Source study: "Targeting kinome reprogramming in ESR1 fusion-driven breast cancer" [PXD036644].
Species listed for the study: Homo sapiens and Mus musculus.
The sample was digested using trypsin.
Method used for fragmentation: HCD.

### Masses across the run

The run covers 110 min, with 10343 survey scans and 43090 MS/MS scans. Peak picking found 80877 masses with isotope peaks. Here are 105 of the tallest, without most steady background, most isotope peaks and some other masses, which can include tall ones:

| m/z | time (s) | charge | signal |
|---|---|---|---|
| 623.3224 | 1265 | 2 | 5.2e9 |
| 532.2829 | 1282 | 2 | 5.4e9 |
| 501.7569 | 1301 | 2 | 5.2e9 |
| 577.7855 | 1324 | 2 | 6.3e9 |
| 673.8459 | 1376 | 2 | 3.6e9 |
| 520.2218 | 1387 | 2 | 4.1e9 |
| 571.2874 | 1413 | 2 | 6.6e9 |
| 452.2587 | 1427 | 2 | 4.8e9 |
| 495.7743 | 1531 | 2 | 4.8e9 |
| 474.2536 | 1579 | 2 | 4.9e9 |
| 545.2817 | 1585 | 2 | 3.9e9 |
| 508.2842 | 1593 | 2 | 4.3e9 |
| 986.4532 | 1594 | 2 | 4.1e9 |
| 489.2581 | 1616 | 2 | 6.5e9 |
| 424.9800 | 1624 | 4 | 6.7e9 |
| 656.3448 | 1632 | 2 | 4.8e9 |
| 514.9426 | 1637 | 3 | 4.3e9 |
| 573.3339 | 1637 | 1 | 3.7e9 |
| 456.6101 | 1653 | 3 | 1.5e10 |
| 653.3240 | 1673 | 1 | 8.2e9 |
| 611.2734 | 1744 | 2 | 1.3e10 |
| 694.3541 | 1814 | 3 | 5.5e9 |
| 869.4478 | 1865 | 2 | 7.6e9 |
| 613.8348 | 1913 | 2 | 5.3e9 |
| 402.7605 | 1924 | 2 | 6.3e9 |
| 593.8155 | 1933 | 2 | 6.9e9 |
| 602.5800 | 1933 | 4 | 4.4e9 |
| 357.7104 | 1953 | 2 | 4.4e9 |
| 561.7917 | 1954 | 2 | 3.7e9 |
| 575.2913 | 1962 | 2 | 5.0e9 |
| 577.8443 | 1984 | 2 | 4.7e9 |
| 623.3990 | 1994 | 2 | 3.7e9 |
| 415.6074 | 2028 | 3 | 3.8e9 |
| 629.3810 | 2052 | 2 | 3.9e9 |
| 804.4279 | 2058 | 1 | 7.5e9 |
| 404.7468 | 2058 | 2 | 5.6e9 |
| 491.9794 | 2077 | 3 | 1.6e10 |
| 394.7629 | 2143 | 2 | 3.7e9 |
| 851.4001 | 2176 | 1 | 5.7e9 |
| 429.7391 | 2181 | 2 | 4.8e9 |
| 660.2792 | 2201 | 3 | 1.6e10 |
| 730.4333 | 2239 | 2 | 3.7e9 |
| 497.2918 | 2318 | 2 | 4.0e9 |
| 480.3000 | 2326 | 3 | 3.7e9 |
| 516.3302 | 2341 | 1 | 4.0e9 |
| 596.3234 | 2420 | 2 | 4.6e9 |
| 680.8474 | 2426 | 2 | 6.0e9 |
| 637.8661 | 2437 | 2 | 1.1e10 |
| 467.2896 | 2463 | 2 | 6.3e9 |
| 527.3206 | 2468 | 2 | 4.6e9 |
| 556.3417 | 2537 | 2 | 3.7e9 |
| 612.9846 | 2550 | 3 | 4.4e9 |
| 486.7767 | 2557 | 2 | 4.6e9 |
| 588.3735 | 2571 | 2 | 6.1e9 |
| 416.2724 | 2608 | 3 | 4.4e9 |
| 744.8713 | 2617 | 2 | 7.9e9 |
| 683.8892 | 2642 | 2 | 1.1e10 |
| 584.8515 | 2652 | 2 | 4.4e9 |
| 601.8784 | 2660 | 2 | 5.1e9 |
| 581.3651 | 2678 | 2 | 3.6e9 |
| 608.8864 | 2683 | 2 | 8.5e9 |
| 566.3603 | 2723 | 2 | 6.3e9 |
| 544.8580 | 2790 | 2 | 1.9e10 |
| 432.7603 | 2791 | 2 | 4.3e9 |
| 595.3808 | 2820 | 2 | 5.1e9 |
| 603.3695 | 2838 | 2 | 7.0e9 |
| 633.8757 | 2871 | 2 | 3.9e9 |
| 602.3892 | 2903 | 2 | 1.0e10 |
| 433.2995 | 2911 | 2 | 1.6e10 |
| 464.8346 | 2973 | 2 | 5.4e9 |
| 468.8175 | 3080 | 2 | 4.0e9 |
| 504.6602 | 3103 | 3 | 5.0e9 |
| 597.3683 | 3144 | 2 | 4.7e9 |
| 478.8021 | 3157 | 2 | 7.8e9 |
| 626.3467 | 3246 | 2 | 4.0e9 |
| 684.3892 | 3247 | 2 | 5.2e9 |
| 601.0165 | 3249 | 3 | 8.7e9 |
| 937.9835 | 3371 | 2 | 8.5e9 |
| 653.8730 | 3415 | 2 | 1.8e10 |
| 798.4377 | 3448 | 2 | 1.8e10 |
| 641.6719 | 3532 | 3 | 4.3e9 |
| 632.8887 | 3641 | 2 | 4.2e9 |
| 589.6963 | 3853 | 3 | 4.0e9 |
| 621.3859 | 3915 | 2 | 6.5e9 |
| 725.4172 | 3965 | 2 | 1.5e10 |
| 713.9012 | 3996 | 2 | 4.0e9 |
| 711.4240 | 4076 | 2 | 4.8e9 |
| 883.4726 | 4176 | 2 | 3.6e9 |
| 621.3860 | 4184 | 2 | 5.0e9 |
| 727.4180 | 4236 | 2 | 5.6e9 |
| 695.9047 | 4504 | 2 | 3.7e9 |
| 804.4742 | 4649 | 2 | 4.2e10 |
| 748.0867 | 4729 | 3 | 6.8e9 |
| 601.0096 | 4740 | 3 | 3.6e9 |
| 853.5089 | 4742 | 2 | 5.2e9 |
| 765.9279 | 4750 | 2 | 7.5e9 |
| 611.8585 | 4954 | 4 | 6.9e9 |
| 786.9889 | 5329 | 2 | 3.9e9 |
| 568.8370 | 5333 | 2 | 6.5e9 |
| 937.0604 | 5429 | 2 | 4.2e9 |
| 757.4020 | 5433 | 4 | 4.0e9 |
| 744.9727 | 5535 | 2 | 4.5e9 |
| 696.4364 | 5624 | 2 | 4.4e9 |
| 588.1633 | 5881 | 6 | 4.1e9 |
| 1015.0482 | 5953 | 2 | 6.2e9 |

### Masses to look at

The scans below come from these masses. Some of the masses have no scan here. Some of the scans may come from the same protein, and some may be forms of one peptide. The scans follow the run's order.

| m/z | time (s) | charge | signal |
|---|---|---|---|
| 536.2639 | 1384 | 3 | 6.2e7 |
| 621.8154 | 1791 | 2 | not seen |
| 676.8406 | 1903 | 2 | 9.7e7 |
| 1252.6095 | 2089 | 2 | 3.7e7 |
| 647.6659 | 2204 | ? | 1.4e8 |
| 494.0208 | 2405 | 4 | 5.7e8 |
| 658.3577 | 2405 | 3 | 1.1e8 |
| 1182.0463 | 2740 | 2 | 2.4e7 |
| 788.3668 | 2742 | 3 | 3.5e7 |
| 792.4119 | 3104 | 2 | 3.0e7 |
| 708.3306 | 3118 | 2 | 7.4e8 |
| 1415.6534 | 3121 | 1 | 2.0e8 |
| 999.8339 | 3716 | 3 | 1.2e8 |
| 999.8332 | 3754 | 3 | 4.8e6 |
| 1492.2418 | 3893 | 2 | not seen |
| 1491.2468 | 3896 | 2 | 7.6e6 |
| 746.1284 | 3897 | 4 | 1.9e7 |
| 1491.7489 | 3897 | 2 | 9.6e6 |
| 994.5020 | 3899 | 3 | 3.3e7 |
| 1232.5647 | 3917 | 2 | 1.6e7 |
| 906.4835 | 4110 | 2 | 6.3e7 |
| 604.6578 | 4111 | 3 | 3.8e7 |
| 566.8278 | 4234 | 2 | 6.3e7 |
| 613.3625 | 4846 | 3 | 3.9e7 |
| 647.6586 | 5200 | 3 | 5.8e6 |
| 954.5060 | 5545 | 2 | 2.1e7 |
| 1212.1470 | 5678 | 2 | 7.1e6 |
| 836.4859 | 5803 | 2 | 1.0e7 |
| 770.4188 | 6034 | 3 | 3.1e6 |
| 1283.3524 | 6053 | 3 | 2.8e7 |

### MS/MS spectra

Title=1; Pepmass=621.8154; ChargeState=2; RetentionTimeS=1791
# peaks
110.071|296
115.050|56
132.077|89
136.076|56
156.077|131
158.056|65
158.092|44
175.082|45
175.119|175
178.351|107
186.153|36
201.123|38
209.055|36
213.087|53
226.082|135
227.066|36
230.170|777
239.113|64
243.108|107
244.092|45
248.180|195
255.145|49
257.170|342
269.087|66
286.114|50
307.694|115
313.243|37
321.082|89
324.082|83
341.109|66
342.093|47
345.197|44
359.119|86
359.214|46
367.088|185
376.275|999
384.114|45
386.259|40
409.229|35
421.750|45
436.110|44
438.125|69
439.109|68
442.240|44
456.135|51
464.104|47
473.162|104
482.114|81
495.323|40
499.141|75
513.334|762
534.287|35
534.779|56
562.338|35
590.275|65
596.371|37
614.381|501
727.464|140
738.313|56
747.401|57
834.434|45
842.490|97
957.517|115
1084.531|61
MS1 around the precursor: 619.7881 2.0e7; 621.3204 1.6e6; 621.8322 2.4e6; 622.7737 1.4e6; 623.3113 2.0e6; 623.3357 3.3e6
Fragment assignments: nothing assigned
Sequence: unknown

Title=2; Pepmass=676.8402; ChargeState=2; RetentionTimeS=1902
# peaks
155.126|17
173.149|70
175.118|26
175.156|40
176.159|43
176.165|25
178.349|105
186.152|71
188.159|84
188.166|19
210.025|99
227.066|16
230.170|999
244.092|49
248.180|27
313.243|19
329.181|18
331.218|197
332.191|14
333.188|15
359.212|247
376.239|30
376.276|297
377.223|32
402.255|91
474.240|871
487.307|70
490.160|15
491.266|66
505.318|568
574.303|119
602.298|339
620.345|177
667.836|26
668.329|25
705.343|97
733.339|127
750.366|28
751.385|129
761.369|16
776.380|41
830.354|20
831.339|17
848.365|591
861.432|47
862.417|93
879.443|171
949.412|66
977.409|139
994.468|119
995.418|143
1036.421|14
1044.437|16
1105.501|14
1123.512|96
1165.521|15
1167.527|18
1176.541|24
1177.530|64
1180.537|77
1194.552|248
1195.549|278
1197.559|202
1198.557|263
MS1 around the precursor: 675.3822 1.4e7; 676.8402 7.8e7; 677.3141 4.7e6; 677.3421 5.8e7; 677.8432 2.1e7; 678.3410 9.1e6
Fragment assignments: 376.276 = y1+ +K[+229.1629], 505.318 = y2+ +E, 620.345 = y3+ +D, 751.385 = y4+ +M, 879.443 = y5+ +Q, 994.468 = y6+ +D, 359.212 = b1+ +[+229.1629]-E, 474.240 = b2+ +D, 602.298 = b3+ +Q, 733.339 = b4+ +M, 848.365 = b5+ +D, 977.409 = b6+ +E, 487.307 = y2-H2O+, 861.432 = y5-H2O+, 862.417 = y5-NH3+, 830.354 = b5-H2O+, 831.339 = b5-NH3+, 331.218 = a1+, 574.303 = a3+, 705.343 = a4+, 949.412 = a6+, 667.836 = parent-H2O++, 668.329 = parent-NH3++, 244.092 = int(DQ), 490.160 = int(DQMD), 230.170 = cleaved tag
Sequence: [+229.1629]-EDQMDEK[+229.1629]
Confidence: almost certain
Source protein: GPI-anchor transamidase (PIGK, Q92643, Homo sapiens)

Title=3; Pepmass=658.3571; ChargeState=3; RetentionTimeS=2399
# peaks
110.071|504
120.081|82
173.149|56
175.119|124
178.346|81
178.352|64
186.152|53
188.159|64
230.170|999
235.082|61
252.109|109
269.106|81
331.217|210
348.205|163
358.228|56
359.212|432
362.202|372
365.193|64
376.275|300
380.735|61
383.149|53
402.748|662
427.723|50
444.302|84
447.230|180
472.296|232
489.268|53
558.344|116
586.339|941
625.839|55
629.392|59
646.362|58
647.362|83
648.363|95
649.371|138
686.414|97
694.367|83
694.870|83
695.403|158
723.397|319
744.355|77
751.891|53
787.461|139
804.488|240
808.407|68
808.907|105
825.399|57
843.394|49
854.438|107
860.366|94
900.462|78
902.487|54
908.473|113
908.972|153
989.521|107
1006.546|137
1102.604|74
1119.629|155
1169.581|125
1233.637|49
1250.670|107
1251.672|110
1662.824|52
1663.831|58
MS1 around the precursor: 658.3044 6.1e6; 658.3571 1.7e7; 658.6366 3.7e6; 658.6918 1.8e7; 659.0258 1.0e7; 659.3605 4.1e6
Fragment assignments: 376.275 = y1+ +K[+229.1629], 804.488 = y5+, 402.748 = y5++, 1006.546 = y7+ +SD, 1119.629 = y8+ +L, 1250.670 = y9+ +M, 625.839 = y9++, 694.367 = y10++ +H, 359.212 = b1+ +[+229.1629]-E, 472.296 = b2+ +L, 586.339 = b3+ +N, 723.397 = b4+ +H, 362.202 = b4++, 854.438 = b5+ +M, 427.723 = b5++, 1169.581 = b8+ +LSD, 629.392 = y3-NH3+, 686.414 = y4-NH3+, 787.461 = y5-NH3+, 902.487 = y6-NH3+, 989.521 = y7-NH3+, 1102.604 = y8-NH3+, 1233.637 = y9-NH3+, 331.217 = a1+, 444.302 = a2+, 558.344 = a3+, 695.403 = a4+, 252.109 = int(NH), 269.106 = int(HM), 365.193 = int(LNH), 383.149 = int(NHM), 110.071 = imm(H), 230.170 = cleaved tag, 694.870 = y10++ iso1, 1251.672 = y9+ iso1
Sequence: [+229.1629]-ELNHMLSDTGNRK[+229.1629]
Confidence: almost certain
Source protein: Protein S100-A16 (S100A16, Q96FQ6, Homo sapiens)

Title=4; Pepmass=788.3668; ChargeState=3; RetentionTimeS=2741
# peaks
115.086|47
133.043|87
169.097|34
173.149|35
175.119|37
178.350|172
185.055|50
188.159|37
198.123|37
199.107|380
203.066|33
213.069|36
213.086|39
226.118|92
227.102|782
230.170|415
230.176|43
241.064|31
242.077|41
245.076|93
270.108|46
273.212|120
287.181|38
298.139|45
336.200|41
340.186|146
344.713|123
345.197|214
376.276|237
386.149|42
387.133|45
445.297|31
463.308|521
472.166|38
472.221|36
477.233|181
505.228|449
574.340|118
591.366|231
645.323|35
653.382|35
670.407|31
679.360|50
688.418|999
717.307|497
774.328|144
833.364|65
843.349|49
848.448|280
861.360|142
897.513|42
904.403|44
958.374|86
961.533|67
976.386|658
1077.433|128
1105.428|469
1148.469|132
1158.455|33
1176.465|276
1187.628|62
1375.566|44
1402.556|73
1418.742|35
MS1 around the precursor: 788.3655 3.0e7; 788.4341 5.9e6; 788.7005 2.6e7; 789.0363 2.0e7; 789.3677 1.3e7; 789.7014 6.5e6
Fragment assignments: 376.276 = y1+ +K[+229.1629], 463.308 = y2+ +S, 591.366 = y3+ +Q, 688.418 = y4+ +P, 344.713 = y4++, 848.448 = y5+ +C[+57.0215], 961.533 = y6+ +I, 1187.628 = y8+ +PE, 345.197 = b1+ +[+229.1629]-D, 505.228 = b2+ +C[+57.0215], 717.307 = b4+ +PD, 774.328 = b5+ +G, 861.360 = b6+ +S, 976.386 = b7+ +D, 1105.428 = b8+ +E, 1176.465 = b9+ +A, 1402.556 = b11+ +PE, 445.297 = y2-H2O+, 574.340 = y3-NH3+, 287.181 = y3-H2O++, 670.407 = y4-H2O+, 336.200 = y4-NH3++, 843.349 = b6-H2O+, 958.374 = b7-H2O+, 1158.455 = b9-H2O+, 477.233 = a2+, 833.364 = a6+, 1077.433 = a8+, 1148.469 = a9+, 169.097 = int(AP), 185.055 = int(SD-H2O), 198.123 = int(PQ-CO), 199.107 = int(PE-CO), 203.066 = int(SD), 213.086 = int(PD), 226.118 = int(PQ), 227.102 = int(PE), 245.076 = int(DE), 270.108 = int(PDG), 298.139 = int(EAP), 340.186 = int(PEI), 386.149 = int(C[+57.0215]PQ), 472.166 = int(PDGSD), 133.043 = imm(C(cam)), 230.170 = cleaved tag
Sequence: [+229.1629]-DC[+57.0215]PDGSDEAPEIC[+57.0215]PQSK[+229.1629]
Confidence: almost certain
Source protein: Prolow-density lipoprotein receptor-related protein 1 (Lrp1, Q91ZX7, Mus musculus)

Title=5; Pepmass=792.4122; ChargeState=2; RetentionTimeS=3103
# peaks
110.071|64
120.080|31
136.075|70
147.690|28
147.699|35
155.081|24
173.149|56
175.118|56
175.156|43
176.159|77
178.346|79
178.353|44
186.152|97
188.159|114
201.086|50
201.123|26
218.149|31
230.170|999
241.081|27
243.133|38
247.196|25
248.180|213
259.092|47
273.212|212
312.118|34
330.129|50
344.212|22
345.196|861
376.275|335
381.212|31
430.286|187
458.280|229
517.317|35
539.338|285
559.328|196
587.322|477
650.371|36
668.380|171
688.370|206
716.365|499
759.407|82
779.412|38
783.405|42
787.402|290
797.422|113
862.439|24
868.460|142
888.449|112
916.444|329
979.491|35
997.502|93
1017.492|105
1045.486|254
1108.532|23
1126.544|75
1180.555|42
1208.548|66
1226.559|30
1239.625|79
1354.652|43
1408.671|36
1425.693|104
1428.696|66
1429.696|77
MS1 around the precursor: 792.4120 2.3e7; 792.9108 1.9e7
Fragment assignments: 376.275 = y1+ +K[+229.1629], 539.338 = y2+ +Y, 668.380 = y3+ +E, 797.422 = y4+ +E, 868.460 = y5+ +A, 997.502 = y6+ +E, 1126.544 = y7+ +E, 1239.625 = y8+ +L, 345.196 = b1+ +[+229.1629]-D, 458.280 = b2+ +L, 587.322 = b3+ +E, 716.365 = b4+ +E, 787.402 = b5+ +A, 916.444 = b6+ +E, 1045.486 = b7+ +E, 1208.548 = b8+ +Y, 650.371 = y3-H2O+, 779.412 = y4-H2O+, 979.491 = y6-H2O+, 1108.532 = y7-H2O+, 430.286 = a2+, 559.328 = a3+, 688.370 = a4+, 759.407 = a5+, 888.449 = a6+, 1017.492 = a7+, 1180.555 = a8+, 783.405 = parent-H2O++, 201.086 = int(EA), 241.081 = int(EE-H2O), 243.133 = int(LE), 259.092 = int(EE), 312.118 = int(EEA-H2O), 330.129 = int(EEA), 136.075 = imm(Y), 230.170 = cleaved tag
Sequence: [+229.1629]-DLEEAEEYK[+229.1629]
Confidence: almost certain
Source protein: Tubulin-specific chaperone A (Tbca, P48428, Mus musculus)

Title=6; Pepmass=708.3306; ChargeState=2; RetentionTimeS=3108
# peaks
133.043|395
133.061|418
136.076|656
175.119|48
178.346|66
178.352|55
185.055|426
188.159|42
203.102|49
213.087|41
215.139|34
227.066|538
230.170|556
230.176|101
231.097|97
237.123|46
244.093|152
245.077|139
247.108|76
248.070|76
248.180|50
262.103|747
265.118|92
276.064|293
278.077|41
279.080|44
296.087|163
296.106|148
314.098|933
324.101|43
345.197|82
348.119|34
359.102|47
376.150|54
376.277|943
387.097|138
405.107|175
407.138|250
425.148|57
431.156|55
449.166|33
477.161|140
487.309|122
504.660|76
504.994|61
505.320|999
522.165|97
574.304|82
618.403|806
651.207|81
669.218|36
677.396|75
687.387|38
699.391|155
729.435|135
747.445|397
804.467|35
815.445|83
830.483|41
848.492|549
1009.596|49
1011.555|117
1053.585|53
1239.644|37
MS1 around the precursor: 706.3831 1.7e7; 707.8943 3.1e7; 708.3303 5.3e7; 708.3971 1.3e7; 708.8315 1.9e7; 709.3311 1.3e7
Fragment assignments: 376.277 = y1+ +K[+229.1629], 505.320 = y2+ +E, 618.403 = y3+ +L, 747.445 = y4+ +E, 848.492 = y5+ +T, 1011.555 = y6+ +Y, 245.077 = b2+ +[+42.0106]-SD, 405.107 = b3+ +C[+57.0215], 669.218 = b5+ +YT, 487.309 = y2-H2O+, 729.435 = y4-H2O+, 830.483 = y5-H2O+, 227.066 = b2-H2O+, 387.097 = b3-H2O+, 651.207 = b5-H2O+, 203.102 = int(TE-CO), 213.087 = int(TE-H2O), 231.097 = int(TE), 237.123 = int(YT-CO), 247.108 = int(YT-H2O), 248.070 = int(DC[+57.0215]-CO), 265.118 = int(YT), 276.064 = int(DC[+57.0215]), 296.106 = int(C[+57.0215]Y-CO), 324.101 = int(C[+57.0215]Y), 407.138 = int(C[+57.0215]YT-H2O), 425.148 = int(C[+57.0215]YT), 133.043 = imm(C(cam)), 136.076 = imm(Y), 230.170 = cleaved tag
Sequence: [+42.0106]-SDC[+57.0215]YTELEK[+229.1629]
Confidence: almost certain
Source protein: Protein S100-A16 (S100A16, Q96FQ6, Homo sapiens)

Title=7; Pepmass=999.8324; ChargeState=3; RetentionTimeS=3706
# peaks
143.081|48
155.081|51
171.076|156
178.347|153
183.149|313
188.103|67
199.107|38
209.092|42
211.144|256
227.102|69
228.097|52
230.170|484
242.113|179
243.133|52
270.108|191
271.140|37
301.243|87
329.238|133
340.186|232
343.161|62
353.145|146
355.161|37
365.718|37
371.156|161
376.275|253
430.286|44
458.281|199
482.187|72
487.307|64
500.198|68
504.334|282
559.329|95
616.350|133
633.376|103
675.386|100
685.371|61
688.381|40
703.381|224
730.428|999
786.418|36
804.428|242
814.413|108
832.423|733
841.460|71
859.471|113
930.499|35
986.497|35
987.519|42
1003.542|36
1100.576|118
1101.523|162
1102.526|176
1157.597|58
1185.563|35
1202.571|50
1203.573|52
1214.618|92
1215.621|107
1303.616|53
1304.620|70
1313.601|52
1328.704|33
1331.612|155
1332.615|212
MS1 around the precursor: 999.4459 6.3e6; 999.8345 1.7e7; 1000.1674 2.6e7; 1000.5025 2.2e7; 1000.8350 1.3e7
Fragment assignments: 376.275 = y1+ +K[+229.1629], 504.334 = y2+ +Q, 633.376 = y3+ +E, 730.428 = y4+ +P, 365.718 = y4++, 859.471 = y5+ +E, 1100.576 = y8+ +P[+15.9949]GA, 1157.597 = y9+ +G, 1214.618 = y10+ +G, 329.238 = b1+ +[+229.1629]-V, 458.281 = b2+ +E, 559.329 = b3+ +T, 616.350 = b4+ +G, 703.381 = b5+ +S, 832.423 = b6+ +E, 986.497 = b8+ +PG, 1101.523 = b9+ +D, 1202.571 = b10+ +T, 1331.612 = b11+ +E, 487.307 = y2-NH3+, 841.460 = y5-H2O+, 685.371 = b5-H2O+, 814.413 = b6-H2O+, 1313.601 = b11-H2O+, 301.243 = a1+, 430.286 = a2+, 675.386 = a5+, 804.428 = a6+, 1303.616 = a11+, 143.081 = int(GP[+15.9949]-CO), 155.081 = int(PG), 171.076 = int(GP[+15.9949]), 183.149 = int(PL-CO), 199.107 = int(EP-CO), 209.092 = int(EP-H2O), 211.144 = int(PL), 227.102 = int(EP), 228.097 = int(GGP[+15.9949]), 242.113 = int(P[+15.9949]GA), 243.133 = int(LE), 270.108 = int(PGD), 340.186 = int(EPL), 355.161 = int(PEQ), 371.156 = int(GSEP), 500.198 = int(PGDTE), 230.170 = cleaved tag, 1102.526 = b9+ iso1, 1203.573 = b10+ iso1, 1215.621 = y10+ iso1, 1304.620 = a11+ iso1, 1332.615 = b11+ iso1
Sequence: [+229.1629]-VETGSEPGDTEPLELGGP[+15.9949]GAEPEQK[+229.1629]
Confidence: more likely than not
Source protein: Hypoxia up-regulated protein 1 (HYOU1, Q9Y4L1, Homo sapiens), if the peptide is right

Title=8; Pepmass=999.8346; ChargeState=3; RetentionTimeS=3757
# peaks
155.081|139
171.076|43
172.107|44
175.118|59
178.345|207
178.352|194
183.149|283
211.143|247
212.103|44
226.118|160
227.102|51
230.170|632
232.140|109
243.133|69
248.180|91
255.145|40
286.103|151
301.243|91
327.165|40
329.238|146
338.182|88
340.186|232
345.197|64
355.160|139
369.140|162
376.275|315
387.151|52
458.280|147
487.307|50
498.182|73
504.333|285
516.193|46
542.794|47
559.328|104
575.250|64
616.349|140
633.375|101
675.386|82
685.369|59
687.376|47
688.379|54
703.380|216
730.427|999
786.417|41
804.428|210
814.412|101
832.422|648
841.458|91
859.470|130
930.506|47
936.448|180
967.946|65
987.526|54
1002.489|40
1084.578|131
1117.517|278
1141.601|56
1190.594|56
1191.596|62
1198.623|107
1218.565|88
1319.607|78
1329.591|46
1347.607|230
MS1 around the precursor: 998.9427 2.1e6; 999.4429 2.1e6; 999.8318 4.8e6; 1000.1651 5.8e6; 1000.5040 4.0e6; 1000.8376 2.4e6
Fragment assignments: 376.275 = y1+ +K[+229.1629], 504.333 = y2+ +Q, 633.375 = y3+ +E, 730.427 = y4+ +P, 859.470 = y5+ +E, 930.506 = y6+ +A, 987.526 = y7+ +G, 1084.578 = y8+ +P, 542.794 = y8++, 1141.601 = y9+ +G, 1198.623 = y10+ +G, 329.238 = b1+ +[+229.1629]-V, 458.280 = b2+ +E, 559.328 = b3+ +T, 616.349 = b4+ +G, 703.380 = b5+ +S, 832.422 = b6+ +E, 1002.489 = b8+ +P[+15.9949]G, 1117.517 = b9+ +D, 1218.565 = b10+ +T, 1347.607 = b11+ +E, 487.307 = y2-NH3+, 841.458 = y5-H2O+, 685.369 = b5-H2O+, 814.412 = b6-H2O+, 1329.591 = b11-H2O+, 301.243 = a1+, 675.386 = a5+, 804.428 = a6+, 1319.607 = a11+, 155.081 = int(GP), 171.076 = int(P[+15.9949]G), 183.149 = int(PL-CO), 211.143 = int(PL), 212.103 = int(GGP), 226.118 = int(PGA), 227.102 = int(EP), 243.133 = int(LE), 286.103 = int(P[+15.9949]GD), 340.186 = int(EPL), 355.160 = int(PEQ), 387.151 = int(GSEP[+15.9949]), 516.193 = int(P[+15.9949]GDTE), 230.170 = cleaved tag
Sequence: [+229.1629]-VETGSEP[+15.9949]GDTEPLELGGPGAEPEQK[+229.1629]
Confidence: more likely than not
Source protein: Hypoxia up-regulated protein 1 (HYOU1, Q9Y4L1, Homo sapiens), if the peptide is right

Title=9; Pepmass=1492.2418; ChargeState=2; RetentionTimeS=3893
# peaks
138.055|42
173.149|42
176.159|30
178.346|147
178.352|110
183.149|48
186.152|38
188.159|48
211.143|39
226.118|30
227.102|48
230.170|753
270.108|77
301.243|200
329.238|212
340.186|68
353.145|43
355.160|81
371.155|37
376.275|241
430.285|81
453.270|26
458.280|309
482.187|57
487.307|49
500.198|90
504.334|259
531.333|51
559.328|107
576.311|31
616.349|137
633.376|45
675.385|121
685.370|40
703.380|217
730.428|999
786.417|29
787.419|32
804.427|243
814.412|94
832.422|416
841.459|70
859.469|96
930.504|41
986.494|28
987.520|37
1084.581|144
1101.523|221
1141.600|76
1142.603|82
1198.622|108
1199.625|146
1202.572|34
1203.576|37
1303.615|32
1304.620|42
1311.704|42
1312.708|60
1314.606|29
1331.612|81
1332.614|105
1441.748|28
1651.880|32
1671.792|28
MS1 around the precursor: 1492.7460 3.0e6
Fragment assignments: 376.275 = y1+ +K[+229.1629], 504.334 = y2+ +Q, 633.376 = y3+ +E, 730.428 = y4+ +P, 859.469 = y5+ +E, 930.504 = y6+ +A, 987.520 = y7+ +G, 1084.581 = y8+ +P, 1141.600 = y9+ +G, 1198.622 = y10+ +G, 1311.704 = y11+ +L, 329.238 = b1+ +[+229.1629]-V, 458.280 = b2+ +E, 559.328 = b3+ +T, 616.349 = b4+ +G, 703.380 = b5+ +S, 832.422 = b6+ +E, 986.494 = b8+ +PG, 1101.523 = b9+ +D, 1202.572 = b10+ +T, 1331.612 = b11+ +E, 487.307 = y2-NH3+, 841.459 = y5-H2O+, 1203.576 = y22-NH3++, 685.370 = b5-H2O+, 814.412 = b6-H2O+, 301.243 = a1+, 430.285 = a2+, 531.333 = a3+, 675.385 = a5+, 804.427 = a6+, 1303.615 = a11+, 183.149 = int(PL-CO), 211.143 = int(PL), 226.118 = int(PGA), 227.102 = int(EP), 270.108 = int(PGD), 340.186 = int(EPL), 355.160 = int(PEQ), 371.155 = int(GSEP), 453.270 = int(PLEL), 500.198 = int(PGDTE), 230.170 = cleaved tag, 1142.603 = y9+ iso1, 1199.625 = y10+ iso1, 1304.620 = a11+ iso1, 1312.708 = y11+ iso1, 1332.614 = b11+ iso1
Sequence: [+229.1629]-VETGSEPGDTEPLELGGPGAEPEQK[+229.1629] via the M+2 peak
Confidence: highly likely
Source protein: Hypoxia up-regulated protein 1 (HYOU1, Q9Y4L1, Homo sapiens)

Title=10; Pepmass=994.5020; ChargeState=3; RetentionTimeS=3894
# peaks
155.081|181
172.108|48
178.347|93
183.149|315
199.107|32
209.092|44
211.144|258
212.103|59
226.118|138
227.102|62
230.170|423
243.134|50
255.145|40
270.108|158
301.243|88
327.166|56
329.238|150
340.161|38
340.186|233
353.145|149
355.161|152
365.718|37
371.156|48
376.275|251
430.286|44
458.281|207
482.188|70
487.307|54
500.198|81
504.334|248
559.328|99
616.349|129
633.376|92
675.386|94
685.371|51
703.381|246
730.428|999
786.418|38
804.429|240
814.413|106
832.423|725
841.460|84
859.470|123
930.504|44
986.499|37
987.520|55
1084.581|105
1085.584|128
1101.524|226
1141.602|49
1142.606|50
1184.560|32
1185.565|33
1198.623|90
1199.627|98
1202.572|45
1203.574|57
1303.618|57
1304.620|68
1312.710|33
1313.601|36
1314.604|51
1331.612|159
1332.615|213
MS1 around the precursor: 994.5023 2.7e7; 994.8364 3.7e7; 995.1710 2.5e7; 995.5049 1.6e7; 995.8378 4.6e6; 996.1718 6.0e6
Fragment assignments: 376.275 = y1+ +K[+229.1629], 504.334 = y2+ +Q, 633.376 = y3+ +E, 730.428 = y4+ +P, 365.718 = y4++, 859.470 = y5+ +E, 930.504 = y6+ +A, 1084.581 = y8+ +PG, 1141.602 = y9+ +G, 1198.623 = y10+ +G, 329.238 = b1+ +[+229.1629]-V, 458.281 = b2+ +E, 559.328 = b3+ +T, 616.349 = b4+ +G, 703.381 = b5+ +S, 832.423 = b6+ +E, 986.499 = b8+ +PG, 1101.524 = b9+ +D, 1202.572 = b10+ +T, 1331.612 = b11+ +E, 487.307 = y2-NH3+, 841.460 = y5-H2O+, 1203.574 = y22-NH3++, 685.371 = b5-H2O+, 814.413 = b6-H2O+, 1184.560 = b10-H2O+, 1313.601 = b11-H2O+, 301.243 = a1+, 430.286 = a2+, 675.386 = a5+, 804.429 = a6+, 1303.618 = a11+, 155.081 = int(PG), 183.149 = int(PL-CO), 199.107 = int(EP-CO), 209.092 = int(EP-H2O), 211.144 = int(PL), 212.103 = int(GGP), 226.118 = int(PGA), 227.102 = int(EP), 243.134 = int(LE), 270.108 = int(PGD), 340.186 = int(EPL), 355.161 = int(PEQ), 371.156 = int(GSEP), 500.198 = int(PGDTE), 230.170 = cleaved tag, 1085.584 = y8+ iso1, 1142.606 = y9+ iso1, 1185.565 = b10-H2O+ iso1, 1199.627 = y10+ iso1, 1304.620 = a11+ iso1, 1314.604 = b11-H2O+ iso1, 1332.615 = b11+ iso1
Sequence: [+229.1629]-VETGSEPGDTEPLELGGPGAEPEQK[+229.1629]
Confidence: almost certain
Source protein: Hypoxia up-regulated protein 1 (HYOU1, Q9Y4L1, Homo sapiens)

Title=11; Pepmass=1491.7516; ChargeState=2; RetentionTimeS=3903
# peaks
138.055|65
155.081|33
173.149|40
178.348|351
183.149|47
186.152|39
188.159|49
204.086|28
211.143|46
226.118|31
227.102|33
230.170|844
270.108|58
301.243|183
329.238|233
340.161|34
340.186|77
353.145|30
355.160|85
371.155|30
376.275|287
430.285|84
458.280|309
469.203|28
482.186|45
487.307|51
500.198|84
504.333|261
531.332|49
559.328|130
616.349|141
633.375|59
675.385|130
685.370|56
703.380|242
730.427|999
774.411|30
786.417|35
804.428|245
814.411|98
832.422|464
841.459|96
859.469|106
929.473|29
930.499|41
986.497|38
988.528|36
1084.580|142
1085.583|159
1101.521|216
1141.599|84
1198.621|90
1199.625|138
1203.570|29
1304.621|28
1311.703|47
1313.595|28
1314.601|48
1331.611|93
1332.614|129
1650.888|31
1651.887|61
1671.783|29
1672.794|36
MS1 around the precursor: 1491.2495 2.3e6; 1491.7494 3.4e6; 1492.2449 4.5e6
Fragment assignments: 376.275 = y1+ +K[+229.1629], 504.333 = y2+ +Q, 633.375 = y3+ +E, 730.427 = y4+ +P, 859.469 = y5+ +E, 930.499 = y6+ +A, 1084.580 = y8+ +PG, 1141.599 = y9+ +G, 1198.621 = y10+ +G, 1311.703 = y11+ +L, 1650.888 = y14+ +PLE, 329.238 = b1+ +[+229.1629]-V, 458.280 = b2+ +E, 559.328 = b3+ +T, 616.349 = b4+ +G, 703.380 = b5+ +S, 832.422 = b6+ +E, 929.473 = b7+ +P, 986.497 = b8+ +G, 1101.521 = b9+ +D, 1331.611 = b11+ +TE, 487.307 = y2-NH3+, 841.459 = y5-H2O+, 1203.570 = y22-NH3++, 685.370 = b5-H2O+, 814.411 = b6-H2O+, 1313.595 = b11-H2O+, 301.243 = a1+, 430.285 = a2+, 531.332 = a3+, 675.385 = a5+, 804.428 = a6+, 155.081 = int(PG), 183.149 = int(PL-CO), 211.143 = int(PL), 226.118 = int(PGA), 227.102 = int(EP), 270.108 = int(PGD), 340.186 = int(EPL), 355.160 = int(PEQ), 371.155 = int(GSEP), 500.198 = int(PGDTE), 230.170 = cleaved tag, 1085.583 = y8+ iso1, 1199.625 = y10+ iso1, 1314.601 = b11-H2O+ iso1, 1332.614 = b11+ iso1, 1651.887 = y14+ iso1
Sequence: [+229.1629]-VETGSEPGDTEPLELGGPGAEPEQK[+229.1629] via the M+1 peak
Confidence: almost certain
Source protein: Hypoxia up-regulated protein 1 (HYOU1, Q9Y4L1, Homo sapiens)

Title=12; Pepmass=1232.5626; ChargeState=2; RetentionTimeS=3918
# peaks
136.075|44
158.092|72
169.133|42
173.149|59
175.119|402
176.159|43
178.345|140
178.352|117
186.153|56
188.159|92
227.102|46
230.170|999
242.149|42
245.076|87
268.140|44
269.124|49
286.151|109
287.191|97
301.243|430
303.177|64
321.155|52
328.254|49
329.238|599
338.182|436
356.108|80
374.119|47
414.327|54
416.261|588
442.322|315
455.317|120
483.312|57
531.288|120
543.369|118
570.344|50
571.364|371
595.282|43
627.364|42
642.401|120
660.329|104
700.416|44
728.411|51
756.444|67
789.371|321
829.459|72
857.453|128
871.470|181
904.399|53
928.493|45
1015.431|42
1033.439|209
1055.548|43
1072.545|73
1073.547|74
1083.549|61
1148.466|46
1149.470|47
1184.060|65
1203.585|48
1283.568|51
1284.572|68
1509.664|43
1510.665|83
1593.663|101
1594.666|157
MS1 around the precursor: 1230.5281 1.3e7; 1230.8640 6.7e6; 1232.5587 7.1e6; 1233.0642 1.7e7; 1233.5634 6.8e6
Fragment assignments: 175.119 = y1+ +R, 303.177 = y2+ +Q, 416.261 = y3+ +L, 531.288 = y4+ +D, 660.329 = y5+ +E, 789.371 = y6+ +E, 904.399 = y7+ +D, 1033.439 = y8+ +E, 1148.466 = y9+ +D, 1593.663 = y14+, 329.238 = b1+ +[+229.1629]-V, 442.322 = b2+ +L, 571.364 = b3+ +E, 642.401 = b4+ +A, 756.444 = b5+ +N, 871.470 = b6+ +D, 928.493 = b7+ +G, 1072.545 = b9+ +SG, 1203.585 = b10+ +M, 158.092 = y1-NH3+, 286.151 = y2-NH3+, 1015.431 = y8-H2O+, 301.243 = a1+, 414.327 = a2+, 543.369 = a3+, 242.149 = int(LQ), 245.076 = int(DE), 356.108 = int(EDE-H2O), 374.119 = int(EDE), 230.170 = cleaved tag, 1073.547 = b9+ iso1, 1149.470 = y9+ iso1, 1594.666 = y14+ iso1
Sequence: [+229.1629]-VLEANDGSGMLDEDEEDLQR
Confidence: almost certain
Source protein: Ataxin-3 (ATXN3, P54252, Homo sapiens)

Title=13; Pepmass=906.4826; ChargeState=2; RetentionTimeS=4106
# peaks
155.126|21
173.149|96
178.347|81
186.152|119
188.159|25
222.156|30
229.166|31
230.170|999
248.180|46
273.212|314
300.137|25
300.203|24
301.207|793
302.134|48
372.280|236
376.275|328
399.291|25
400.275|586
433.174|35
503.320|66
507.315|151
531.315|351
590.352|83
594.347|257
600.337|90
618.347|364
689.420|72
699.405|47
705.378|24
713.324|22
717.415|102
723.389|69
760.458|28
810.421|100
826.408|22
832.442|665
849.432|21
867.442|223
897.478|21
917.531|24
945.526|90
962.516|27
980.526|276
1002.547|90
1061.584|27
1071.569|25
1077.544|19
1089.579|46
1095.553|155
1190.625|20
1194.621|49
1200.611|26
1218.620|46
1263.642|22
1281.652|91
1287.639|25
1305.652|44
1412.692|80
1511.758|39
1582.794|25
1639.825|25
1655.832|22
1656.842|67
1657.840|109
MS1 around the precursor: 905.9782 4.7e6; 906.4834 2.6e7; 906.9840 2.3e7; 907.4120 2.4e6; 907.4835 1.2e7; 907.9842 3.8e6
Fragment assignments: 376.275 = y1+ +K[+229.1629], 507.315 = y2+ +M, 594.347 = y3+ +S, 723.389 = y4+ +E, 810.421 = y5+ +S, 867.442 = y6+ +G, 980.526 = y7+ +L, 1095.553 = y8+ +D, 1194.621 = y9+ +V, 1281.652 = y10+ +S, 1412.692 = y11+ +M, 1511.758 = y12+ +V, 301.207 = b1+ +[+229.1629]-A, 400.275 = b2+ +V, 531.315 = b3+ +M, 618.347 = b4+ +S, 717.415 = b5+ +V, 832.442 = b6+ +D, 945.526 = b7+ +L, 1002.547 = b8+ +G, 1089.579 = b9+ +S, 1218.620 = b10+ +E, 1305.652 = b11+ +S, 705.378 = y4-H2O+, 849.432 = y6-H2O+, 962.516 = y7-H2O+, 1077.544 = y8-H2O+, 1263.642 = y10-H2O+, 600.337 = b4-H2O+, 699.405 = b5-H2O+, 1071.569 = b9-H2O+, 1200.611 = b10-H2O+, 1287.639 = b11-H2O+, 273.212 = a1+, 372.280 = a2+, 503.320 = a3+, 590.352 = a4+, 689.420 = a5+, 917.531 = a7+, 1061.584 = a9+, 1190.625 = a10+, 897.478 = parent-H2O++, 302.134 = int(SVD), 433.174 = int(MSVD), 230.170 = cleaved tag
Sequence: [+229.1629]-AVMSVDLGSESMK[+229.1629]
Confidence: almost certain
Source protein: Hypoxia up-regulated protein 1 (HYOU1, Q9Y4L1, Homo sapiens)

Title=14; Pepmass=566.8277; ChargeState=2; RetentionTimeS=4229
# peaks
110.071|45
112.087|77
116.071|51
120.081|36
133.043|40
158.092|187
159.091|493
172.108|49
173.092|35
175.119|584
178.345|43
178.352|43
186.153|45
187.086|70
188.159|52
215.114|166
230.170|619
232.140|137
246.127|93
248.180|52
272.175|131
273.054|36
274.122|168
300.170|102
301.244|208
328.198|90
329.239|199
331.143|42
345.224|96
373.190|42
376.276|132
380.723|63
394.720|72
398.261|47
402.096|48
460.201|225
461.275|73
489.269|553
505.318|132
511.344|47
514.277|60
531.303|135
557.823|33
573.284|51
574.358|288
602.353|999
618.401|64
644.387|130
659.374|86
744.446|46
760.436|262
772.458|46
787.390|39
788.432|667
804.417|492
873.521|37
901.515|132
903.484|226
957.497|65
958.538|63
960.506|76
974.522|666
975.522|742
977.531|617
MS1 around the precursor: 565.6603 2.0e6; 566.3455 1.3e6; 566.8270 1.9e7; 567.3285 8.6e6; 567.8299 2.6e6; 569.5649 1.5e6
Fragment assignments: 175.119 = y1+ +R, 232.140 = y2+ +G, 345.224 = y3+ +I, 531.303 = y4+ +W, 644.387 = y5+ +L, 804.417 = y6+ +C[+57.0215], 329.239 = b1+ +[+229.1629]-V, 489.269 = b2+ +C[+57.0215], 602.353 = b3+ +L, 788.432 = b4+ +W, 901.515 = b5+ +I, 958.538 = b6+ +G, 158.092 = y1-NH3+, 215.114 = y2-NH3+, 328.198 = y3-NH3+, 514.277 = y4-NH3+, 787.390 = y6-NH3+, 301.244 = a1+, 461.275 = a2+, 574.358 = a3+, 760.436 = a4+, 873.521 = a5+, 557.823 = parent-H2O++, 246.127 = int(C[+57.0215]L-CO), 272.175 = int(LW-CO), 274.122 = int(C[+57.0215]L), 300.170 = int(LW), 460.201 = int(C[+57.0215]LW), 573.284 = int(C[+57.0215]LWI), 112.087 = imm(R-NH3), 133.043 = imm(C(cam)), 159.091 = imm(W), 230.170 = cleaved tag
Sequence: [+229.1629]-VC[+57.0215]LWIGR
Confidence: almost certain
Source protein: Prolow-density lipoprotein receptor-related protein 1 (Lrp1, Q91ZX7, Mus musculus)

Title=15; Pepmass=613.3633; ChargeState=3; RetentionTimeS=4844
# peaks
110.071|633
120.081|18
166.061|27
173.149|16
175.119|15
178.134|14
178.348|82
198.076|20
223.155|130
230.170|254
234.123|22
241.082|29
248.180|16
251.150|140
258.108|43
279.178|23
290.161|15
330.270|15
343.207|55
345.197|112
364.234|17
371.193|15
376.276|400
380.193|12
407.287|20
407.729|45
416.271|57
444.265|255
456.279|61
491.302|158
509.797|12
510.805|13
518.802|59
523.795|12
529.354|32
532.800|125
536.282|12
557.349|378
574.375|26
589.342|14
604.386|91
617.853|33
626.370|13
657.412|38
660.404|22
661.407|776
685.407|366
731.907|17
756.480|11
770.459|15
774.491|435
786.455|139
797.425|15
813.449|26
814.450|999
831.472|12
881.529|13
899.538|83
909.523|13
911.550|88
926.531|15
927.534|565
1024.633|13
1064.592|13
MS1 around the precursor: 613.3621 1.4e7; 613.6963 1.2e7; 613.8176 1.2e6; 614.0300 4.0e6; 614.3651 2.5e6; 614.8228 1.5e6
Fragment assignments: 376.276 = y1+ +K[+229.1629], 491.302 = y2+ +D, 604.386 = y3+ +L, 661.407 = y4+ +G, 774.491 = y5+ +L, 911.550 = y6+ +H, 456.279 = y6++, 1024.633 = y7+ +L, 345.197 = b1+ +[+229.1629]-D, 444.265 = b2+ +V, 557.349 = b3+ +I, 685.407 = b4+ +Q, 814.450 = b5+ +E, 927.534 = b6+ +L, 1064.592 = b7+ +H, 532.800 = b7++, 589.342 = b8++ +L, 617.853 = b9++ +G, 731.907 = b11++ +LD, 756.480 = y5-H2O+, 797.425 = b5-NH3+, 909.523 = b6-H2O+, 523.795 = b7-H2O++, 416.271 = a2+, 529.354 = a3+, 657.412 = a4+, 786.455 = a5+, 899.538 = a6+, 223.155 = int(LH-CO), 251.150 = int(LH), 258.108 = int(QE), 364.234 = int(LHL), 371.193 = int(IQE), 380.193 = int(ELH), 110.071 = imm(H), 230.170 = cleaved tag
Sequence: [+229.1629]-DVIQELHLGLDK[+229.1629]
Confidence: more likely than not
Could also be: [+229.1629]-DVIQELHIGLDK[+229.1629] - less likely
Source protein: SH3 domain-binding protein 4 (SH3BP4, Q9P0V3, Homo sapiens)

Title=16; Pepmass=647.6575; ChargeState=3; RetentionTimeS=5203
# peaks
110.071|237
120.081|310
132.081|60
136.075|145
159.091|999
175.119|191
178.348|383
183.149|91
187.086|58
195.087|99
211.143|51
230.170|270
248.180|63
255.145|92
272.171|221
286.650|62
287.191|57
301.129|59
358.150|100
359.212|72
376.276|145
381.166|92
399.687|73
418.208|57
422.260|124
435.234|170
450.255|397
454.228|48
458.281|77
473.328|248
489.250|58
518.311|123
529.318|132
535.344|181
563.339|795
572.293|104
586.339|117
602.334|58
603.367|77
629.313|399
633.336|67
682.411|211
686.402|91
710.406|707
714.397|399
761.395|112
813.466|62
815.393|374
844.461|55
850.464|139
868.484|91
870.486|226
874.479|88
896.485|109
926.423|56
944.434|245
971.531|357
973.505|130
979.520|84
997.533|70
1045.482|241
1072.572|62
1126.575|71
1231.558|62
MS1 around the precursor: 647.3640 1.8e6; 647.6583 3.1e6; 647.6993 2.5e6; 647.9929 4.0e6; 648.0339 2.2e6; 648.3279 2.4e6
Fragment assignments: 175.119 = y1+ +R, 272.171 = y2+ +P, 435.234 = y3+ +Y, 572.293 = y4+ +H, 286.650 = y4++, 629.313 = y5+ +G, 815.393 = y6+ +W, 944.434 = y7+ +E, 1045.482 = y8+ +T, 1231.558 = y9+ +W, 287.191 = b1+ +[+229.1629]-G, 450.255 = b2+ +Y, 563.339 = b3+ +L, 710.406 = b4+ +F, 896.485 = b5+ +W, 997.533 = b6+ +T, 1126.575 = b7+ +E, 255.145 = y2-NH3+, 418.208 = y3-NH3+, 399.687 = y6-NH3++, 926.423 = y7-H2O+, 979.520 = b6-H2O+, 422.260 = a2+, 535.344 = a3+, 682.411 = a4+, 868.484 = a5+, 195.087 = int(GH), 301.129 = int(HY), 358.150 = int(GHY), 381.166 = int(WGH), 110.071 = imm(H), 120.081 = imm(F), 136.075 = imm(Y), 159.091 = imm(W), 230.170 = cleaved tag
Sequence: [+229.1629]-GYLFWTEWGHYPR
Confidence: almost certain
Source protein: Prolow-density lipoprotein receptor-related protein 1 (Lrp1, Q91ZX7, Mus musculus)
Probable second peptide in the scan: [+229.1629]-EVAGQVGVPLQDLMVR (3+), giving 458.281 = b2+, 518.311 = y4+, 529.318 = b3+, 586.339 = b4+, 633.336 = y5+, 714.397 = b5+, 761.395 = y6+, 813.466 = b6+, 870.486 = b7+, 874.479 = y7+, 971.531 = y8+

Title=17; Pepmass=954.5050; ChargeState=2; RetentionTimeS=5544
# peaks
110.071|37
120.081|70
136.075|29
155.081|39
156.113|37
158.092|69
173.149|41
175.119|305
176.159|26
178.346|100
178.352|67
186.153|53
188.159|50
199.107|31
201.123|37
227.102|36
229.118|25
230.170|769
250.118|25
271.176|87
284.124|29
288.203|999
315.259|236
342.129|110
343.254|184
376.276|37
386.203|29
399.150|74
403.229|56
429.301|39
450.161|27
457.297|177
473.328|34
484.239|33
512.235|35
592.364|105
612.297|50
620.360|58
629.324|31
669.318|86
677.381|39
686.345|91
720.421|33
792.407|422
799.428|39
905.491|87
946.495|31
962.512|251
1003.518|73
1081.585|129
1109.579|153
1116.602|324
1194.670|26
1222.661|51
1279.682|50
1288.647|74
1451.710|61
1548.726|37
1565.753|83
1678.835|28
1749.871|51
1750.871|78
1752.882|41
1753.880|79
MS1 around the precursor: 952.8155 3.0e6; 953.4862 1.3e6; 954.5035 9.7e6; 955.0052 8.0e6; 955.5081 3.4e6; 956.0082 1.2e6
Fragment assignments: 175.119 = y1+ +R, 288.203 = y2+ +L, 403.229 = y3+ +D, 629.324 = y5+ +PE, 686.345 = y6+ +G, 799.428 = y7+ +L, 946.495 = y8+ +F, 1003.518 = y9+ +G, 1116.602 = y10+ +L, 1288.647 = y12+ +GD, 1451.710 = y13+ +Y, 1565.753 = y14+ +N, 343.254 = b1+ +[+229.1629]-I, 457.297 = b2+ +N, 620.360 = b3+ +Y, 677.381 = b4+ +G, 792.407 = b5+ +D, 905.491 = b6+ +L, 962.512 = b7+ +G, 1109.579 = b8+ +F, 1222.661 = b9+ +L, 1279.682 = b10+ +G, 158.092 = y1-NH3+, 271.176 = y2-NH3+, 386.203 = y3-NH3+, 612.297 = y5-NH3+, 669.318 = y6-NH3+, 1548.726 = y14-NH3+, 315.259 = a1+, 429.301 = a2+, 592.364 = a3+, 1081.585 = a8+, 1194.670 = a9+, 155.081 = int(GP), 199.107 = int(PE-CO), 201.123 = int(DL-CO), 227.102 = int(PE), 229.118 = int(DL), 284.124 = int(GPE), 342.129 = int(PED), 399.150 = int(GPED), 450.161 = int(NYGD), 120.081 = imm(F), 136.075 = imm(Y), 230.170 = cleaved tag
Sequence: [+229.1629]-INYGDLGFLGPEDLR
Confidence: almost certain
Source protein: Hypoxia up-regulated protein 1 (HYOU1, Q9Y4L1, Homo sapiens)

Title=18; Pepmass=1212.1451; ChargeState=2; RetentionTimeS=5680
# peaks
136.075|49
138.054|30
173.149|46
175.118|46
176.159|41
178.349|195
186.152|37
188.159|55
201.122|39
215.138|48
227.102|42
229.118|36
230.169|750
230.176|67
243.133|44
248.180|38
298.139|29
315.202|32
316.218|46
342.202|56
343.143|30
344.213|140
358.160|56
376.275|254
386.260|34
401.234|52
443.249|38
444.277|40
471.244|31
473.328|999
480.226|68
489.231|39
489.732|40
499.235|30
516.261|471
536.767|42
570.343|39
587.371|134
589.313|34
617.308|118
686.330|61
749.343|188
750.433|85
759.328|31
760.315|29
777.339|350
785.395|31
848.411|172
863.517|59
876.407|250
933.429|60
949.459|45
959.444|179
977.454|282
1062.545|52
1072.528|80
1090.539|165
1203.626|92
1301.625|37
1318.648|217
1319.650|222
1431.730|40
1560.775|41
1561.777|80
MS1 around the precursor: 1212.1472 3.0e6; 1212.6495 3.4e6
Fragment assignments: 376.275 = y1+ +K[+229.1629], 473.328 = y2+ +P, 587.371 = y3+ +N, 750.433 = y4+ +Y, 863.517 = y5+ +L, 344.213 = b1+ +[+229.1629]-N, 401.234 = b2+ +G, 516.261 = b3+ +D, 617.308 = b4+ +T, 777.339 = b5+ +C[+57.0215], 876.407 = b6+ +V, 977.454 = b7+ +T, 1090.539 = b8+ +L, 1203.626 = b9+ +L, 1318.648 = b10+ +D, 1431.730 = b11+ +L, 1560.775 = b12+ +E, 570.343 = y3-NH3+, 499.235 = b3-NH3+, 759.328 = b5-H2O+, 760.315 = b5-NH3+, 959.444 = b7-H2O+, 1072.528 = b8-H2O+, 1301.625 = b10-NH3+, 316.218 = a1+, 589.313 = a4+, 749.343 = a5+, 848.411 = a6+, 949.459 = a7+, 1062.545 = a8+, 201.122 = int(VT), 215.138 = int(TL), 229.118 = int(LD), 243.133 = int(LE), 342.202 = int(LLD), 358.160 = int(DLE), 443.249 = int(TLLD), 471.244 = int(LDLE), 136.075 = imm(Y), 230.169 = cleaved tag, 1319.650 = b10+ iso1
Sequence: [+229.1629]-NGDTC[+57.0215]VTLLDLELYNPK[+229.1629]
Confidence: almost certain
Source protein: Prolow-density lipoprotein receptor-related protein 1 (Lrp1, Q91ZX7, Mus musculus)

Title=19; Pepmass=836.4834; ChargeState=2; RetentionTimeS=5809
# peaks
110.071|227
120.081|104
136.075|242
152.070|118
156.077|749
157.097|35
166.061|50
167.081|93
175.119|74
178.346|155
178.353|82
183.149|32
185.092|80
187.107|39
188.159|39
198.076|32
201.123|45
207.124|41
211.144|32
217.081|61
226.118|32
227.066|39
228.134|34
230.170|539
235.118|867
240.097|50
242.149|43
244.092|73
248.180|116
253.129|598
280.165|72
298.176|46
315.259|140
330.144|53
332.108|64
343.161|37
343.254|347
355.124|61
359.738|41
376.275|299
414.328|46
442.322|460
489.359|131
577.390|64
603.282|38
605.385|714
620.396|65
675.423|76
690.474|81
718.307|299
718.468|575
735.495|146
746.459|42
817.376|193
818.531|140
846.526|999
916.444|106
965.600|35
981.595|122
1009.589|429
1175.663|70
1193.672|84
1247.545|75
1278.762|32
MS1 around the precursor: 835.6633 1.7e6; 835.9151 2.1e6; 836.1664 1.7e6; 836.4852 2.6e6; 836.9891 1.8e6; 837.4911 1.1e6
Fragment assignments: 156.077 = y1+ +H, 253.129 = y2+ +P, 343.254 = b1+ +[+229.1629]-I, 442.322 = b2+ +V, 605.385 = b3+ +Y, 718.468 = b4+ +L, 846.526 = b5+ +Q, 1009.589 = b6+ +Y, 1193.672 = b8+ +PS, 235.118 = y2-H2O+, 1175.663 = b8-H2O+, 315.259 = a1+, 414.328 = a2+, 577.390 = a3+, 690.474 = a4+, 818.531 = a5+, 981.595 = a6+, 157.097 = int(PS-CO), 167.081 = int(PS-H2O), 183.149 = int(IP-CO), 185.092 = int(PS), 201.123 = int(SL), 211.144 = int(IP), 242.149 = int(LQ), 280.165 = int(PSL-H2O), 298.176 = int(PSL), 110.071 = imm(H), 136.075 = imm(Y), 230.170 = cleaved tag
Sequence: [+229.1629]-IVYLQYPSLIPH
Confidence: almost certain
Source protein: Acylamino-acid-releasing enzyme (APEH, P13798, Homo sapiens)

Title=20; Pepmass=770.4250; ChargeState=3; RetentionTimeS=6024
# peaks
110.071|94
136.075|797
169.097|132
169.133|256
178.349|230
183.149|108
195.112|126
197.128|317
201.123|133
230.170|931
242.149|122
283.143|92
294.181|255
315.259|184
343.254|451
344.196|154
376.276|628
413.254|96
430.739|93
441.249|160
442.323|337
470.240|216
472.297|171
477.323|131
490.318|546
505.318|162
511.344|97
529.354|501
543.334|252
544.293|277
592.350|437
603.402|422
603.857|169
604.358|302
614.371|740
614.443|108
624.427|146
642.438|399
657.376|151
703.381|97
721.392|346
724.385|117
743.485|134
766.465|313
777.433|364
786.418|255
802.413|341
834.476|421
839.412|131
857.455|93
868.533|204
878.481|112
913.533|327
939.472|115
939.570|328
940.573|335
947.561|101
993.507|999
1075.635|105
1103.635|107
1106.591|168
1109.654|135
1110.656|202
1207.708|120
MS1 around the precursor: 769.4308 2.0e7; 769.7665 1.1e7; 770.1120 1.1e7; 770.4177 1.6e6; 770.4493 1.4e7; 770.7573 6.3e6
Fragment assignments: 376.276 = y1+ +K[+229.1629], 505.318 = y2+ +E, 592.350 = y3+ +S, 721.392 = y4+ +E, 834.476 = y5+ +L, 947.561 = y6+ +I, 343.254 = b1+ +[+229.1629]-L, 472.297 = b2+ +E, 543.334 = b3+ +A, 614.371 = b4+ +A, 777.433 = b5+ +Y, 878.481 = b6+ +T, 993.507 = b7+ +D, 1106.591 = b8+ +L, 703.381 = y4-H2O+, 315.259 = a1+, 136.075 = imm(Y), 230.170 = cleaved tag
Sequence: [+229.1629]-LEAAYTDLQQILESEK[+229.1629]
Confidence: almost certain
Source protein: Tubulin-specific chaperone A (Tbca, P48428, Mus musculus)

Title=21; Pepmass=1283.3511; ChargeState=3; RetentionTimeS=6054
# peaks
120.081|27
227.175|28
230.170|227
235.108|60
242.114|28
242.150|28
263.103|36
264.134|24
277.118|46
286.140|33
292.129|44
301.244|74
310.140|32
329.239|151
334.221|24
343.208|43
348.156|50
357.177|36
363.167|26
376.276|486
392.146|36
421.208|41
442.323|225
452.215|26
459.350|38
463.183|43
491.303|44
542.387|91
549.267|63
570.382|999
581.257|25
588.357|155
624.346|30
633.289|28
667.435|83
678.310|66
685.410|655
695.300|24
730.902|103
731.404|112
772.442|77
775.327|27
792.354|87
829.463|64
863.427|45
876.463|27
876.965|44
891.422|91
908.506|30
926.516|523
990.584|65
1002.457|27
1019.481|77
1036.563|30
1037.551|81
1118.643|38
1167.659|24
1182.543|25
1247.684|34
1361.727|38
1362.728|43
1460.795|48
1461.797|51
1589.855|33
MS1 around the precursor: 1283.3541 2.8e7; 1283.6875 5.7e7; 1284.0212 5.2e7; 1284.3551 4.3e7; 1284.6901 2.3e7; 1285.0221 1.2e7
Fragment assignments: 376.276 = y1+ +K[+229.1629], 491.303 = y2+ +D, 588.357 = y3+ +P, 685.410 = y4+ +P, 343.208 = y4++, 772.442 = y5+ +S, 829.463 = y6+ +G, 926.516 = y7+ +P, 1167.659 = y9+ +LQ, 329.239 = b1+ +[+229.1629]-V, 442.323 = b2+ +L, 570.382 = b3+ +Q, 667.435 = b4+ +P, 990.584 = b7+ +PPE, 1118.643 = b8+ +Q, 1247.684 = b9+ +E, 1361.727 = b10+ +N, 1460.795 = b11+ +V, 908.506 = y7-H2O+, 1036.563 = y8-H2O+, 1037.551 = y8-NH3+, 301.244 = a1+, 542.387 = a3+, 227.175 = int(IL), 235.108 = int(YA), 242.114 = int(PGS), 242.150 = int(LQ), 263.103 = int(DF), 264.134 = int(QY-CO), 277.118 = int(FE), 286.140 = int(GLD), 292.129 = int(QY), 310.140 = int(PPD), 348.156 = int(FEA), 357.177 = int(AGLD), 363.167 = int(QYA), 392.146 = int(DFE), 421.208 = int(PPPE), 452.215 = int(PPEQ), 463.183 = int(DFEA), 549.267 = int(PPPEQ), 581.257 = int(PPEQE), 678.310 = int(PPPEQE), 695.300 = int(PPEQEN), 120.081 = imm(F), 230.170 = cleaved tag, 1362.728 = b10+ iso1, 1461.797 = b11+ iso1
Sequence: [+229.1629]-VLQPPPEQENVQYAGLDFEAILLQPGSPPDK[+229.1629]
Confidence: almost certain
Source protein: Acylamino-acid-releasing enzyme (APEH, P13798, Homo sapiens)

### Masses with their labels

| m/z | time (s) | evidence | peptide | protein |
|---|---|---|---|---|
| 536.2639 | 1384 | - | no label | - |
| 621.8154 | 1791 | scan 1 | no label | - |
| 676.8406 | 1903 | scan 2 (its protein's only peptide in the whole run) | [+229.1629]-EDQMDEK[+229.1629] | PIGK (rests on one peptide) |
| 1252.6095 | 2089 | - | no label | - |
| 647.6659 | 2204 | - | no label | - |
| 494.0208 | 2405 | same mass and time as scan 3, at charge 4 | [+229.1629]-ELNHMLSDTGNRK[+229.1629] | S100A16 |
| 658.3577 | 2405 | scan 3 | [+229.1629]-ELNHMLSDTGNRK[+229.1629] | S100A16 |
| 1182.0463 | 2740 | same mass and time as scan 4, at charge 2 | [+229.1629]-DC[+57.0215]PDGSDEAPEIC[+57.0215]PQSK[+229.1629] | Lrp1 |
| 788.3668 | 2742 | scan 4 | [+229.1629]-DC[+57.0215]PDGSDEAPEIC[+57.0215]PQSK[+229.1629] | Lrp1 |
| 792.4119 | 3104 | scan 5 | [+229.1629]-DLEEAEEYK[+229.1629] | Tbca |
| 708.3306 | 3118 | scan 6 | [+42.0106]-SDC[+57.0215]YTELEK[+229.1629] | S100A16 |
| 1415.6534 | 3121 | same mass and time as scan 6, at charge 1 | [+42.0106]-SDC[+57.0215]YTELEK[+229.1629] | S100A16 |
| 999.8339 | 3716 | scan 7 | [+229.1629]-VETGSEPGDTEPLELGGP[+15.9949]GAEPEQK[+229.1629] (uncertain) | HYOU1, if the peptide is right |
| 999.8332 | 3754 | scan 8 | [+229.1629]-VETGSEP[+15.9949]GDTEPLELGGPGAEPEQK[+229.1629] (uncertain) | HYOU1, if the peptide is right |
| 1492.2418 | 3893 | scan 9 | [+229.1629]-VETGSEPGDTEPLELGGPGAEPEQK[+229.1629] via the M+2 peak | HYOU1 |
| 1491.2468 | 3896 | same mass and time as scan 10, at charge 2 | [+229.1629]-VETGSEPGDTEPLELGGPGAEPEQK[+229.1629] | HYOU1 |
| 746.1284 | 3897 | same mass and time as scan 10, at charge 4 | [+229.1629]-VETGSEPGDTEPLELGGPGAEPEQK[+229.1629] | HYOU1 |
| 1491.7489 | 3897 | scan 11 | [+229.1629]-VETGSEPGDTEPLELGGPGAEPEQK[+229.1629] via the M+1 peak | HYOU1 |
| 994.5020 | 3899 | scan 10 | [+229.1629]-VETGSEPGDTEPLELGGPGAEPEQK[+229.1629] | HYOU1 |
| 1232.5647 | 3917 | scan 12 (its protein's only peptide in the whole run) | [+229.1629]-VLEANDGSGMLDEDEEDLQR | ATXN3 (rests on one peptide) |
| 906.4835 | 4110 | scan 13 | [+229.1629]-AVMSVDLGSESMK[+229.1629] | HYOU1 |
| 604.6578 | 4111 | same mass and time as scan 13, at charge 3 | [+229.1629]-AVMSVDLGSESMK[+229.1629] | HYOU1 |
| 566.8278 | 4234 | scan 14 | [+229.1629]-VC[+57.0215]LWIGR | Lrp1 |
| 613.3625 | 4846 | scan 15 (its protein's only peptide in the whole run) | [+229.1629]-DVIQELHLGLDK[+229.1629] (I or L uncertain) | SH3BP4 (rests on one peptide) |
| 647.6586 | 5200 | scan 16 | [+229.1629]-GYLFWTEWGHYPR | Lrp1 |
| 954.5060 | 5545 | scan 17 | [+229.1629]-INYGDLGFLGPEDLR | HYOU1 |
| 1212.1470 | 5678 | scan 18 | [+229.1629]-NGDTC[+57.0215]VTLLDLELYNPK[+229.1629] | Lrp1 |
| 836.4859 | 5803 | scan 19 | [+229.1629]-IVYLQYPSLIPH | APEH |
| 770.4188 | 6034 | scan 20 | [+229.1629]-LEAAYTDLQQILESEK[+229.1629] | Tbca |
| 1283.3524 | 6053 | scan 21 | [+229.1629]-VLQPPPEQENVQYAGLDFEAILLQPGSPPDK[+229.1629] | APEH |

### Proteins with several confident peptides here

- Scans 3 and 6: 2 peptides of Protein S100-A16 (S100A16, Q96FQ6, Homo sapiens). These scans cover residues 2-10 and 45-57 of its 103 residues.
- Scans 4, 14, 16 and 18: 4 peptides of Prolow-density lipoprotein receptor-related protein 1 (Lrp1, Q91ZX7, Mus musculus). These scans cover residues 53-69, 311-327, 2021-2033 and 3709-3715 of its 4545 residues.
- Scans 5 and 20: 2 peptides of Tubulin-specific chaperone A (Tbca, P48428, Mus musculus). These scans cover residues 71-95 of its 108 residues.
- Scans 9, 10, 11, 13 and 17: 3 peptides of Hypoxia up-regulated protein 1 (HYOU1, Q9Y4L1, Homo sapiens). These scans cover residues 34-46, 495-509 and 960-984 of its 999 residues. Scans 7 and 8 may belong here too.
- Scans 19 and 21: 2 peptides of Acylamino-acid-releasing enzyme (APEH, P13798, Homo sapiens). These scans cover residues 314-325 and 467-497 of its 732 residues.